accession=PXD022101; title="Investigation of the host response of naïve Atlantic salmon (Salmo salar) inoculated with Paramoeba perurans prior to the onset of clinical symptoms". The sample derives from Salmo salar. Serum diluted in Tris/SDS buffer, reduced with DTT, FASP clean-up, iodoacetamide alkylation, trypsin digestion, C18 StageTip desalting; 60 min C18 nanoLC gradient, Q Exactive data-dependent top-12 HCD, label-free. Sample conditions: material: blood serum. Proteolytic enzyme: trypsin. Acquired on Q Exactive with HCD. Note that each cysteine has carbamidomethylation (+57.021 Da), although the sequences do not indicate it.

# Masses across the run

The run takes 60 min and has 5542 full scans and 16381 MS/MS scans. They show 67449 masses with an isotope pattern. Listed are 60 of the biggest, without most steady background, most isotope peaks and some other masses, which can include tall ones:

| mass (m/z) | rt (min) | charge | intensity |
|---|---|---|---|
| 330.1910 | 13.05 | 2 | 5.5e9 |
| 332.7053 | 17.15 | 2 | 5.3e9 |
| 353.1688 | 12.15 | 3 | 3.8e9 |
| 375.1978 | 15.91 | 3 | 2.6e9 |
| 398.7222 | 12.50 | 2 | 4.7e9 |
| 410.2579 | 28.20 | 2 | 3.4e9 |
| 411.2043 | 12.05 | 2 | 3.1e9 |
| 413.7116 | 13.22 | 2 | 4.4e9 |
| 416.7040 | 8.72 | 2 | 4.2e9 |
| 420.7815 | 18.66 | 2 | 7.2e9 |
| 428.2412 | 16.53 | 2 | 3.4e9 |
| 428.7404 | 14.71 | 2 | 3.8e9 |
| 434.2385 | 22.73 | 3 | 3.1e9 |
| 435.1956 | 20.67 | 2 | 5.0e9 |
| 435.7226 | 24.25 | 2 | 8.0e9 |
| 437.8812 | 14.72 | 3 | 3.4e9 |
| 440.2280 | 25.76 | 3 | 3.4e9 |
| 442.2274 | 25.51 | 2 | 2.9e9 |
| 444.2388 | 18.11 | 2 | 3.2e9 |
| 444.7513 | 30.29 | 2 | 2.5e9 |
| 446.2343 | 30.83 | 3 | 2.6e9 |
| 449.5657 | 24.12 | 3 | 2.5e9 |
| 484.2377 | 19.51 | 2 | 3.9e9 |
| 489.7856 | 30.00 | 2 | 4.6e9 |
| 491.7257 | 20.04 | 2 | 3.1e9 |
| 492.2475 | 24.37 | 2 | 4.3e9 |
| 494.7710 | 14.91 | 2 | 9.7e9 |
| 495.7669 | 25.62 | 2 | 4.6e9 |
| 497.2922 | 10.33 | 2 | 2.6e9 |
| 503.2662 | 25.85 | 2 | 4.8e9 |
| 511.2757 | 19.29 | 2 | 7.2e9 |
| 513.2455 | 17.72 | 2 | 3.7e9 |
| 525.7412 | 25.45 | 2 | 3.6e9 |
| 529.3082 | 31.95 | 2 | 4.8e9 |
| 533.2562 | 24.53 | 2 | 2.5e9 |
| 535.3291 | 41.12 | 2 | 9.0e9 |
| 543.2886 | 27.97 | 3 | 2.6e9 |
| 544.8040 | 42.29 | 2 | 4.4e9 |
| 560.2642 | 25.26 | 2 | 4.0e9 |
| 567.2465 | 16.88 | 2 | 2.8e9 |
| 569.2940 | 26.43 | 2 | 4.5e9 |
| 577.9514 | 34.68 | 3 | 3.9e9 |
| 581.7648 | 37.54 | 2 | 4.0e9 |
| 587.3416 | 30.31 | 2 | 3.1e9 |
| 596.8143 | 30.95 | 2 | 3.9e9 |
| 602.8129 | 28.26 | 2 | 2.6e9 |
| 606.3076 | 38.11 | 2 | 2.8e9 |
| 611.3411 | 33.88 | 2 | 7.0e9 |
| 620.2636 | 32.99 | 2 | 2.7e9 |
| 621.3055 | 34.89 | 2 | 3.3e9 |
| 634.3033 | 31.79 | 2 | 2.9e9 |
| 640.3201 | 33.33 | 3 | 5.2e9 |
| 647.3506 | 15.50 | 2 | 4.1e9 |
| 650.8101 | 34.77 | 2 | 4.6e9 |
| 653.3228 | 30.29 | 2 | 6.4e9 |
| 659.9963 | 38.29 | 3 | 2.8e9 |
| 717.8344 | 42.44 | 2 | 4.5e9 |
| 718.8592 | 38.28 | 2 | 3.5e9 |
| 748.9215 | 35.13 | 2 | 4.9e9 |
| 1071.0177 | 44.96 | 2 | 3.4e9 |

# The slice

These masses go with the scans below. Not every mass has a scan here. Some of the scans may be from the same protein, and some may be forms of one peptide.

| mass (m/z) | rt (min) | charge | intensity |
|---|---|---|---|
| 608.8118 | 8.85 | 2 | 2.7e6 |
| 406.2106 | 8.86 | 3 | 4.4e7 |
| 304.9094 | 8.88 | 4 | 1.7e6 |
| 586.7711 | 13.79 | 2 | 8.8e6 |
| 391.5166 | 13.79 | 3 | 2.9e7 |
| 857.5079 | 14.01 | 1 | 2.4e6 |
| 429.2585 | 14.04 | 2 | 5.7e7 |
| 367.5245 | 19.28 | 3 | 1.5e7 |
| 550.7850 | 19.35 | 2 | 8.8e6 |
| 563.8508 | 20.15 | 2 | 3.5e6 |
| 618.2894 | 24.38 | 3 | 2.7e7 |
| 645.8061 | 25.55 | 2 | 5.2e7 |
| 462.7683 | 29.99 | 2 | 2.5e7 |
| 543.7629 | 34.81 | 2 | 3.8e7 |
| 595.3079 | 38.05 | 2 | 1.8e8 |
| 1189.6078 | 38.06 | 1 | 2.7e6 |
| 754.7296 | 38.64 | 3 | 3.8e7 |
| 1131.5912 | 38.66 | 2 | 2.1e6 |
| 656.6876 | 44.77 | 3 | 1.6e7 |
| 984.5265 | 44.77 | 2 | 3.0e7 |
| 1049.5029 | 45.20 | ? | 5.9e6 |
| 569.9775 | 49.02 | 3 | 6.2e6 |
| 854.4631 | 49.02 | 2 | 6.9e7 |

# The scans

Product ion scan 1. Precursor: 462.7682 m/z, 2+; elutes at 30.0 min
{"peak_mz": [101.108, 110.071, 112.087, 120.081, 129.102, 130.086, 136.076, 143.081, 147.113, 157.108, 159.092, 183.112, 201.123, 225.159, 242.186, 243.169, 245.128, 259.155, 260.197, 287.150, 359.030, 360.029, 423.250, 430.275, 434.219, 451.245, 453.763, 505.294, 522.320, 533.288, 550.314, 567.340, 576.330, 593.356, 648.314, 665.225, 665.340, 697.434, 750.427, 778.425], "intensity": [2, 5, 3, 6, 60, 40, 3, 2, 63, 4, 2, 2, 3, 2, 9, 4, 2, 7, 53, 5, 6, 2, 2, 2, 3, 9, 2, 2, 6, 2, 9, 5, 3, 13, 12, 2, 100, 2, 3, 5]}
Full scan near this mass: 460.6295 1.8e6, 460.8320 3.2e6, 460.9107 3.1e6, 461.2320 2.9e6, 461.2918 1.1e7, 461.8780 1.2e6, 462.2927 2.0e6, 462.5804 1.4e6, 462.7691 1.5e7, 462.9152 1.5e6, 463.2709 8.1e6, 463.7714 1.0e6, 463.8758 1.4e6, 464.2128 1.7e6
Ions assigned:
- 147.113: y1 +K
- 260.197: y2 +L
- 451.245: b3 +RFF
- 550.314: b4 +V
- 665.340: b5 +D
- 778.425: b6 +L
- 129.102: y1-H2O
- 130.086: y1-NH3
- 242.186: y2-H2O
- 243.169: y2-NH3
- 287.150: b2-NH3
- 434.219: b3-NH3
- 533.288: b4-NH3
- 648.314: b5-NH3
- 423.250: a3
- 522.320: a4
- 750.427: a6
- 453.763: precursor-H2O++
- 101.108: imm(K)
- 112.087: imm(R-NH3)
- 120.081: imm(F)
Putative peptide: RFFVDLK
Confidence in the match: 0.98

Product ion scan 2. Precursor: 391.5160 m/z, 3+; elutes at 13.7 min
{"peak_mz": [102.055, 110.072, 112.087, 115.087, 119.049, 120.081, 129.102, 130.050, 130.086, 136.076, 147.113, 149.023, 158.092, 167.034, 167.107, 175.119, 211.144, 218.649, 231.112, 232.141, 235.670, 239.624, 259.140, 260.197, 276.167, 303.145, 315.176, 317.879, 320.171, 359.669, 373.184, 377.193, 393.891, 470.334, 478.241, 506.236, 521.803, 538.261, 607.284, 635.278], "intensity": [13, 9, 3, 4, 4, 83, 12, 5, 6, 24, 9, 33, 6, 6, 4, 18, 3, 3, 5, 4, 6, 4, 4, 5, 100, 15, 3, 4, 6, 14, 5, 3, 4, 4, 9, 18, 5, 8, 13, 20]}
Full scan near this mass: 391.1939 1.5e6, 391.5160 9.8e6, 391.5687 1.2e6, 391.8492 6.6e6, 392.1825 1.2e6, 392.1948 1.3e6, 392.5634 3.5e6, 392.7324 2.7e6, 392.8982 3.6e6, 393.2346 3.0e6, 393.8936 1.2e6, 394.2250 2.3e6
Ions assigned:
- 175.119: y1 +R
- 276.167: y2 +T
- 538.261: y4 +FD
- 320.171: b2 +YR
- 377.193: b3 +G
- 506.236: b4 +E
- 635.278: b5 +E
- 158.092: y1-NH3
- 259.140: y2-NH3
- 373.184: y3-H2O
- 303.145: b2-NH3
- 478.241: a4
- 607.284: a5
- 102.055: imm(E)
- 112.087: imm(R-NH3)
- 120.081: imm(F)
- 136.076: imm(Y)
Putative peptide: YRGEEFDTR
Confidence in the match: 0.99

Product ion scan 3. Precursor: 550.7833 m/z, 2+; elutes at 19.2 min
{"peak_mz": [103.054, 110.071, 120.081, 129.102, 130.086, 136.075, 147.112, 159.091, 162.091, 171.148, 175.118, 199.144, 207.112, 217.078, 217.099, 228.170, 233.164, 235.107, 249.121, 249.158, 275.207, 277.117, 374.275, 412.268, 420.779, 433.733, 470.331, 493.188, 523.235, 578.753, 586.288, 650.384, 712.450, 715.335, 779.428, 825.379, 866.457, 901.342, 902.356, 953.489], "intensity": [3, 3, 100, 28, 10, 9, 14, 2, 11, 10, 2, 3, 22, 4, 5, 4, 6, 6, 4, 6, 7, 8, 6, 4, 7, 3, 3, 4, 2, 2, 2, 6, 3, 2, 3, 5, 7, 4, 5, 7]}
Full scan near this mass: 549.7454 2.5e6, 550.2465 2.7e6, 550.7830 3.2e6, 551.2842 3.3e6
Ions assigned:
- 147.112: y1 +K
- 275.207: y2 +K
- 374.275: y3 +V
- 650.384: y5 +FE
- 779.428: y6 +E
- 866.457: y7 +S
- 433.733: y7++
- 953.489: y8 +S
- 235.107: b2 +FS
- 129.102: y1-H2O
- 130.086: y1-NH3
- 217.099: b2-H2O
- 207.112: a2
- 228.170: internal VK
- 249.121: internal EF-CO
- 277.117: internal EF
- 493.188: internal SEFE
- 120.081: imm(F)
Putative peptide: FSSEFEVKK
Confidence in the match: 0.99

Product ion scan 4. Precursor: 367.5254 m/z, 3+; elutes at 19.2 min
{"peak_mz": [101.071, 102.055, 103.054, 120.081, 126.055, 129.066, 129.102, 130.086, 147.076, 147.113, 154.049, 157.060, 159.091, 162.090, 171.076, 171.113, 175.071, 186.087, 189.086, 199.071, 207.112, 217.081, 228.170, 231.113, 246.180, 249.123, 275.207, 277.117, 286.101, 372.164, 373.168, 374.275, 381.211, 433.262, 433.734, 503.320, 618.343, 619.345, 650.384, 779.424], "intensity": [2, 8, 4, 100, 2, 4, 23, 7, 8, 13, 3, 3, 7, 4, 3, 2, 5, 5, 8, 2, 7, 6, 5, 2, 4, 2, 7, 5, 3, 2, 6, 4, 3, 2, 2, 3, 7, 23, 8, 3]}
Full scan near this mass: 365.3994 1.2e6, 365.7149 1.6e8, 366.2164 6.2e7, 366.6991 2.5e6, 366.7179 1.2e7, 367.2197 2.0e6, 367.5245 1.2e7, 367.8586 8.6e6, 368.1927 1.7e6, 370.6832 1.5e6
The same neutral mass as scan 3, in a different charge state and at about the same time. The peaks in common include that scan's y1, y2, y3, y5, y6 and y7++.
Ions assigned:
- 147.113: y1 +K
- 275.207: y2 +K
- 374.275: y3 +V
- 503.320: y4 +E
- 650.384: y5 +F
- 779.424: y6 +E
- 433.734: y7++ +S
- 129.102: y1-H2O
- 130.086: y1-NH3
- 381.211: y6-H2O++
- 207.112: a2
- 147.076: internal SS-CO
- 157.060: internal SS-H2O
- 175.071: internal SS
- 189.086: internal SE-CO
- 199.071: internal SE-H2O
- 217.081: internal SE
- 228.170: internal VK
- 249.123: internal EF-CO
- 277.117: internal EF
- 102.055: imm(E)
- 120.081: imm(F)
Putative peptide: FSSEFEVKK
Confidence in the match: 0.99

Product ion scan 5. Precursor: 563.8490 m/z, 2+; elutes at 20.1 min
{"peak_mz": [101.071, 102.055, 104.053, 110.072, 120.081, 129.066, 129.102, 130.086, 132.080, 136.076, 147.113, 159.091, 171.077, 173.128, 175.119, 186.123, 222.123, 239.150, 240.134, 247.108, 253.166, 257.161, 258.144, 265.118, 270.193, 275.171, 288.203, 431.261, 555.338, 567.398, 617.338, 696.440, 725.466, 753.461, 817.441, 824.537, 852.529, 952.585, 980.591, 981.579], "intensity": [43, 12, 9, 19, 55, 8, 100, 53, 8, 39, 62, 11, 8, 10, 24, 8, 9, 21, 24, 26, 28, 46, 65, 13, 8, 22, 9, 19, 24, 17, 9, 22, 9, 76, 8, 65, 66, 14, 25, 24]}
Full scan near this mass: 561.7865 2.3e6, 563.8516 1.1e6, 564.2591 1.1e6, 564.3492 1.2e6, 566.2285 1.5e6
Ions assigned:
- 147.113: y1 +K
- 275.171: y2 +Q
- 431.261: y4 +GV
- 270.193: b2 +LR
- 567.398: b5 +VVV
- 696.440: b6 +E
- 753.461: b7 +G
- 852.529: b8 +V
- 980.591: b9 +Q
- 129.102: y1-H2O
- 130.086: y1-NH3
- 257.161: y2-H2O
- 258.144: y2-NH3
- 253.166: b2-NH3
- 725.466: a7
- 824.537: a8
- 555.338: precursor-NH3++
- 101.071: imm(Q)
- 102.055: imm(E)
Putative peptide: LRVVVEGVQK
Confidence in the match: 0.99

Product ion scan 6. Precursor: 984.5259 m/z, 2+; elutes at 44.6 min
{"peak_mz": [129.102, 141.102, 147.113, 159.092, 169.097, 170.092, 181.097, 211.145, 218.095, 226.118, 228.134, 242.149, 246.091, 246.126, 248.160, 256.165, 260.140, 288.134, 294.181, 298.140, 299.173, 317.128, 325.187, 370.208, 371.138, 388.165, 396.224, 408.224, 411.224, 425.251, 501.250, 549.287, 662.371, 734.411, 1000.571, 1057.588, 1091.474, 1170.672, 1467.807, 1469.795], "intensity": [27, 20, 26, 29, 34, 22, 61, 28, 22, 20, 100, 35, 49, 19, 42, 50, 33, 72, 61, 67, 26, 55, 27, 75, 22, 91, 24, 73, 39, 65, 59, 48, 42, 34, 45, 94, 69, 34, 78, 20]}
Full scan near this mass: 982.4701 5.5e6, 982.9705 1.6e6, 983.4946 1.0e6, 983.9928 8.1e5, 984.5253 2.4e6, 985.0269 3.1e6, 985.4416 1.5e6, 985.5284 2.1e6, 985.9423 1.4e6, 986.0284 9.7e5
Ions assigned:
- 147.113: y1 +K
- 248.160: y2 +T
- 549.287: y5 +TAE
- 662.371: y6 +I
- 1000.571: y9 +PQI
- 1057.588: y10 +G
- 1170.672: y11 +L
- 1467.807: y14 +PAE
- 734.411: y14++
- 256.165: b3 +AAI
- 370.208: b4 +N
- 501.250: b5 +M
- 129.102: y1-H2O
- 298.140: internal PAE
- 299.173: internal AIN
- 396.224: internal LGPQ
- 411.224: internal PAEL
Putative peptide: AAINMPAELGPQIITAETK
Confidence in the match: 0.99

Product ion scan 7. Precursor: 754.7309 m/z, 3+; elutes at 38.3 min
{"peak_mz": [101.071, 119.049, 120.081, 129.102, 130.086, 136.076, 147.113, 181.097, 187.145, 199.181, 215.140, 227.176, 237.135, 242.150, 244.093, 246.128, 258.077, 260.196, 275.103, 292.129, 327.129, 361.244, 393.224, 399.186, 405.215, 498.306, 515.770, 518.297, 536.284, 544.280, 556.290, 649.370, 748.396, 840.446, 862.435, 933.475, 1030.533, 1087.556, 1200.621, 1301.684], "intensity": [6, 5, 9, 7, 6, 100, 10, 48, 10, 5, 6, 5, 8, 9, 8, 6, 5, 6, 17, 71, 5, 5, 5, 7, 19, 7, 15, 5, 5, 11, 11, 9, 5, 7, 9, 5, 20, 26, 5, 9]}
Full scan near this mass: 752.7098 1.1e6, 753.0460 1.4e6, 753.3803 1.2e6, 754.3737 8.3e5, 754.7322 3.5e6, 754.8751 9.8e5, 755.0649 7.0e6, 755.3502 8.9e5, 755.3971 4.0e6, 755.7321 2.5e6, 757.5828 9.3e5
Ions assigned:
- 147.113: y1 +K
- 260.196: y2 +L
- 361.244: y3 +T
- 498.306: y4 +H
- 748.396: y6 +SY
- 933.475: y8 +AN
- 1030.533: y9 +P
- 515.770: y9++
- 1087.556: y10 +G
- 544.280: y10++
- 1200.621: y11 +L
- 1301.684: y12 +T
- 292.129: b2 +YQ
- 405.215: b3 +L
- 518.297: b4 +L
- 862.435: b7 +QDT
- 129.102: y1-H2O
- 130.086: y1-NH3
- 275.103: b2-NH3
- 187.145: internal TL-CO
- 199.181: internal LL-CO
- 215.140: internal TL
- 227.176: internal LL
- 242.150: internal QL
- 244.093: internal QD
- 101.071: imm(Q)
- 136.076: imm(Y)
Putative peptide: YQLLQDTVTLGPANSYHTLK
Confidence in the match: 0.99

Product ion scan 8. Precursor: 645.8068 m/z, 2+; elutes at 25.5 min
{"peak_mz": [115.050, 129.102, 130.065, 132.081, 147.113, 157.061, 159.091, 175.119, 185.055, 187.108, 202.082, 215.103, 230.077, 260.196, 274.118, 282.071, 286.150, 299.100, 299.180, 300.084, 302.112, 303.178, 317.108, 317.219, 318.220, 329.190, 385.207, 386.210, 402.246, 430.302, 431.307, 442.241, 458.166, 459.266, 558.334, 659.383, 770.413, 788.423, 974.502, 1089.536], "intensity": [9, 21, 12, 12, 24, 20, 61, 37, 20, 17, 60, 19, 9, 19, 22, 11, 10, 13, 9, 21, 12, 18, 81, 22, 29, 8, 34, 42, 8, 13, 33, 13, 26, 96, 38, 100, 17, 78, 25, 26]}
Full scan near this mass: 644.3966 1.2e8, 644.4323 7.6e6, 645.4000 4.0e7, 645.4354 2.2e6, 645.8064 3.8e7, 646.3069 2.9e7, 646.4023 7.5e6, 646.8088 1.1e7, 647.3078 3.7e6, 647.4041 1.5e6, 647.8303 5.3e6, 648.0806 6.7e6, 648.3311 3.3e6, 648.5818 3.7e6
Ions assigned:
- 175.119: y1 +R
- 303.178: y2 +Q
- 402.246: y3 +V
- 459.266: y4 +G
- 558.334: y5 +V
- 659.383: y6 +T
- 788.423: y7 +E
- 974.502: y8 +W
- 1089.536: y9 +D
- 202.082: b2 +SN
- 317.108: b3 +D
- 286.150: y2-NH3
- 442.241: y4-NH3
- 770.413: y7-H2O
- 185.055: b2-NH3
- 299.100: b3-H2O
- 300.084: b3-NH3
- 230.077: internal ND
- 274.118: internal DW-CO
- 302.112: internal DW
- 159.091: imm(W)
Putative peptide: SNDWETVGVQR
Confidence in the match: 0.99

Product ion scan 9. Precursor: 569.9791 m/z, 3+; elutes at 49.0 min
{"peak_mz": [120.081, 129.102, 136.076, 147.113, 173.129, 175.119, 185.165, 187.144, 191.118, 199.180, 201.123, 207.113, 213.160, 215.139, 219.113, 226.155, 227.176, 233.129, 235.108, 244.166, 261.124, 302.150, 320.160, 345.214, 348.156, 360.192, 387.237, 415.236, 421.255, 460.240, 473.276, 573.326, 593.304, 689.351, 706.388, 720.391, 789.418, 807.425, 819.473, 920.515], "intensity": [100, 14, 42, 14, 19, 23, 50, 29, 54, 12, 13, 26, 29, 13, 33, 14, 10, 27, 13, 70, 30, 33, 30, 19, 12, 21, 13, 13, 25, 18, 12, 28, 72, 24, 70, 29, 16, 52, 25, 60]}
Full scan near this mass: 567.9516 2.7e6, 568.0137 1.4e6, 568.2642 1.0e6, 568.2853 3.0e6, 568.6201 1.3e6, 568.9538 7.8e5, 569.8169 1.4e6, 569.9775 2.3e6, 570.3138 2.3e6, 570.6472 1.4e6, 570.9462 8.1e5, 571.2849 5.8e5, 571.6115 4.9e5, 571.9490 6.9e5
Ions assigned:
- 147.113: y1 +K
- 244.166: y2 +P
- 345.214: y3 +T
- 460.240: y4 +D
- 573.326: y5 +I
- 720.391: y6 +F
- 807.425: y7 +S
- 920.515: y8 +L
- 213.160: b2 +IV
- 689.351: b6
- 129.102: y1-H2O
- 226.155: y2-H2O
- 789.418: y7-H2O
- 185.165: a2
- 173.129: internal LS-CO
- 201.123: internal LS
- 207.113: internal SF-CO
- 233.129: internal PY-CO
- 235.108: internal SF
- 261.124: internal PY
- 348.156: internal SPY
- 360.192: internal PYV
- 473.276: internal PYVL
- 120.081: imm(F)
- 136.076: imm(Y)
Putative peptide: IVESPYVLSFIDTPK
Confidence in the match: 0.99

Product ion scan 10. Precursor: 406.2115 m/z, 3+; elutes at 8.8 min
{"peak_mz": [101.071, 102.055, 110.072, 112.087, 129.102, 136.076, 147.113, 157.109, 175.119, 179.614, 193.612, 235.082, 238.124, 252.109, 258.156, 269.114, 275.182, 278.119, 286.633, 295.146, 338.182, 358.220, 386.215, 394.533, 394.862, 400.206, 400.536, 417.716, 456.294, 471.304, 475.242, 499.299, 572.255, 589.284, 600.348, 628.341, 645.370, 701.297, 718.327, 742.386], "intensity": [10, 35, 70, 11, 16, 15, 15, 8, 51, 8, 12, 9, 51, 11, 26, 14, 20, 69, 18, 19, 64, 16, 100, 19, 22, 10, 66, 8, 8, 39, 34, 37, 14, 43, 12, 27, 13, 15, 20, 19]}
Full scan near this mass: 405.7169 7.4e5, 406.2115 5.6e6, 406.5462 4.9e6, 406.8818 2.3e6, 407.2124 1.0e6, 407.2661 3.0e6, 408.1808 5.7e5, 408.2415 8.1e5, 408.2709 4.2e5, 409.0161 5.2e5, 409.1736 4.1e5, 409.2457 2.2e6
Ions assigned:
- 175.119: y1 +R
- 338.182: y2 +Y
- 475.242: y3 +H
- 238.124: y3++
- 589.284: y4 +N
- 295.146: y4++
- 718.327: y5 +E
- 258.156: b2 +RT
- 386.215: b3 +Q
- 193.612: b3++
- 499.299: b4 +L
- 628.341: b5 +E
- 742.386: b6 +N
- 157.109: y1-H2O
- 572.255: y4-NH3
- 286.633: y4-NH3++
- 701.297: y5-NH3
- 358.220: a3
- 471.304: a4
- 600.348: a5
- 400.206: precursor-H2O+++
- 400.536: precursor-NH3+++
- 252.109: internal NH
- 101.071: imm(Q)
- 102.055: imm(E)
- 110.072: imm(H)
- 112.087: imm(R-NH3)
- 136.076: imm(Y)
Putative peptide: RTQLENHYR
Confidence in the match: 0.99

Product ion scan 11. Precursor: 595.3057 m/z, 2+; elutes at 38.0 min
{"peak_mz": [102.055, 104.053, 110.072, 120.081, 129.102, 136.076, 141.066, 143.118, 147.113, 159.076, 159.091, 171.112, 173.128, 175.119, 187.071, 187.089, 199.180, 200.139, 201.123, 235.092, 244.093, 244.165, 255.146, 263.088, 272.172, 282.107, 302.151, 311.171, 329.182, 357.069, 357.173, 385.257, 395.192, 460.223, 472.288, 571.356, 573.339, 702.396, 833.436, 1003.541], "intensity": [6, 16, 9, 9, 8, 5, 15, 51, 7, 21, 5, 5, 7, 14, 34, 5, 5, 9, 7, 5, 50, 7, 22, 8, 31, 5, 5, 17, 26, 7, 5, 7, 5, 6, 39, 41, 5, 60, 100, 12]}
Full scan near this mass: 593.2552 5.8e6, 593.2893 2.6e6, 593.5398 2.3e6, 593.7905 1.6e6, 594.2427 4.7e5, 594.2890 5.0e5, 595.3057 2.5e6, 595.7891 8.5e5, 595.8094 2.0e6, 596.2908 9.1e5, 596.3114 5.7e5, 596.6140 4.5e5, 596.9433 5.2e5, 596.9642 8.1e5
Ions assigned:
- 175.119: y1 +R
- 272.172: y2 +P
- 385.257: y3 +I
- 472.288: y4 +S
- 571.356: y5 +V
- 702.396: y6 +M
- 833.436: y7 +M
- 1003.541: y9 +GI
- 187.071: b2 +GE
- 244.093: b3 +G
- 357.173: b4 +I
- 255.146: y2-NH3
- 159.076: a2
- 329.182: a4
- 143.118: internal GI-CO
- 171.112: internal GI
- 173.128: internal SI-CO
- 201.123: internal SI
- 235.092: internal MM-CO
- 263.088: internal MM
- 302.151: internal GIM
- 102.055: imm(E)
- 104.053: imm(M)
Putative peptide: GEGIMMVSIPR
Confidence in the match: 0.99

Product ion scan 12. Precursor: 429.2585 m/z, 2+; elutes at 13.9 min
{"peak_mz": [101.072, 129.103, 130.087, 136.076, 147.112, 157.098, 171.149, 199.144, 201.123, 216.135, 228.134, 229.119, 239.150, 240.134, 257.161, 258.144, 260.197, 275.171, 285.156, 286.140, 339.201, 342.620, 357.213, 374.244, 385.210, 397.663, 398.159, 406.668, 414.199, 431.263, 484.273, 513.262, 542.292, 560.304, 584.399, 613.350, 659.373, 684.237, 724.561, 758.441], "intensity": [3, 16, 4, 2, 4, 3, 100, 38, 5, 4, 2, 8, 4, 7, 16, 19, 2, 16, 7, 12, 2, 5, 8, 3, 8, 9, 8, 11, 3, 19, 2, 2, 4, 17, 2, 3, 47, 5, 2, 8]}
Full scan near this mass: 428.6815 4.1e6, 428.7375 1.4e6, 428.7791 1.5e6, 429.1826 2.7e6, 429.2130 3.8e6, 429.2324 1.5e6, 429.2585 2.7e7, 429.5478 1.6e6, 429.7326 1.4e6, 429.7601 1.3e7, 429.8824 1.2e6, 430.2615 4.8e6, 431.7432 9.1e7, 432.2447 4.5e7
Relative to scan 5, the neutral mass is about 269.18 Da lighter. Shared peaks include scan 5's y1, y2 and y4. Shifted by that mass: scan 5's b7 to 484.273 (b5 here).
Ions assigned:
- 147.112: y1 +K
- 275.171: y2 +Q
- 374.244: y3 +V
- 431.263: y4 +G
- 216.135: y4++
- 560.304: y5 +E
- 659.373: y6 +V
- 758.441: y7 +V
- 199.144: b2 +VV
- 484.273: b5 +VEG
- 129.103: y1-H2O
- 130.087: y1-NH3
- 257.161: y2-H2O
- 258.144: y2-NH3
- 357.213: y3-NH3
- 542.292: y5-H2O
- 171.149: a2
- 157.098: internal GV
- 201.123: internal VE-CO
- 228.134: internal VQ
- 229.119: internal VE
- 285.156: internal GVQ
- 286.140: internal VEG
- 385.210: internal VVEG
- 414.199: internal EGVQ
- 101.072: imm(Q)
Putative peptide: VVVEGVQK
Confidence in the match: 0.99

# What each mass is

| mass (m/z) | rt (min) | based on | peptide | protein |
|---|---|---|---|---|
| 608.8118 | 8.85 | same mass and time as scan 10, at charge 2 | RTQLENHYR | Venom factor isoform X1 (A0ABM3DZ83) |
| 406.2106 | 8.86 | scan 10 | RTQLENHYR | Venom factor isoform X1 (A0ABM3DZ83) |
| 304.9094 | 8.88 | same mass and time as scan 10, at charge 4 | RTQLENHYR | Venom factor isoform X1 (A0ABM3DZ83) |
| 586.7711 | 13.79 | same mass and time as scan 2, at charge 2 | YRGEEFDTR | Venom factor isoform X1 (A0ABM3DZ83) |
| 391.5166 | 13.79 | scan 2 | YRGEEFDTR | Venom factor isoform X1 (A0ABM3DZ83) |
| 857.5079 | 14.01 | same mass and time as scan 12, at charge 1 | VVVEGVQK | Venom factor isoform X1 (A0ABM3DZ83) |
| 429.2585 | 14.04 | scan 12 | VVVEGVQK | Venom factor isoform X1 (A0ABM3DZ83) |
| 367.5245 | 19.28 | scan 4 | FSSEFEVKK | Venom factor isoform X1 (A0ABM3DZ83) |
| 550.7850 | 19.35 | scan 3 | FSSEFEVKK | Venom factor isoform X1 (A0ABM3DZ83) |
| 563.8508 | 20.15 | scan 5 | LRVVVEGVQK | Venom factor isoform X1 (A0ABM3DZ83) |
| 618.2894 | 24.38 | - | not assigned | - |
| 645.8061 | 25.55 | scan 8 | SNDWETVGVQR | Venom factor isoform X1 (A0ABM3DZ83) |
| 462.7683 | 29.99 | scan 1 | RFFVDLK | Venom factor isoform X1 (A0ABM3DZ83) |
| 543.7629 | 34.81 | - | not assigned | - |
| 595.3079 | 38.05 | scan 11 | GEGIMMVSIPR | Venom factor isoform X1 (A0ABM3DZ83) |
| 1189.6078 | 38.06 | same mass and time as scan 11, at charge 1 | GEGIMMVSIPR | Venom factor isoform X1 (A0ABM3DZ83) |
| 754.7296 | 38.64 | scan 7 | YQLLQDTVTLGPANSYHTLK | Venom factor isoform X1 (A0ABM3DZ83) |
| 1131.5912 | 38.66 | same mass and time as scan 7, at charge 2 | YQLLQDTVTLGPANSYHTLK | Venom factor isoform X1 (A0ABM3DZ83) |
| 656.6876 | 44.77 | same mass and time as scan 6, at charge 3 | AAINMPAELGPQIITAETK | Venom factor isoform X1 (A0ABM3DZ83) |
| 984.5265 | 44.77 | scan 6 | AAINMPAELGPQIITAETK | Venom factor isoform X1 (A0ABM3DZ83) |
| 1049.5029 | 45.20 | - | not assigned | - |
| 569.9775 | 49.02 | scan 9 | IVESPYVLSFIDTPK | Venom factor isoform X1 (A0ABM3DZ83) |
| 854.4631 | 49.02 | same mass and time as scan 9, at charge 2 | IVESPYVLSFIDTPK | Venom factor isoform X1 (A0ABM3DZ83) |

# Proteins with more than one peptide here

- Scans 1, 2, 3, 4, 5, 6, 7, 8, 9, 10, 11 and 12: 11 peptides of Venom factor isoform X1 (LOC106592053, A0ABM3DZ83). These scans cover residues 109-128, 262-270, 387-401, 446-464, 715-723, 768-776, 820-830, 932-938, 1031-1040 and 1133-1143 of its 1774 residues.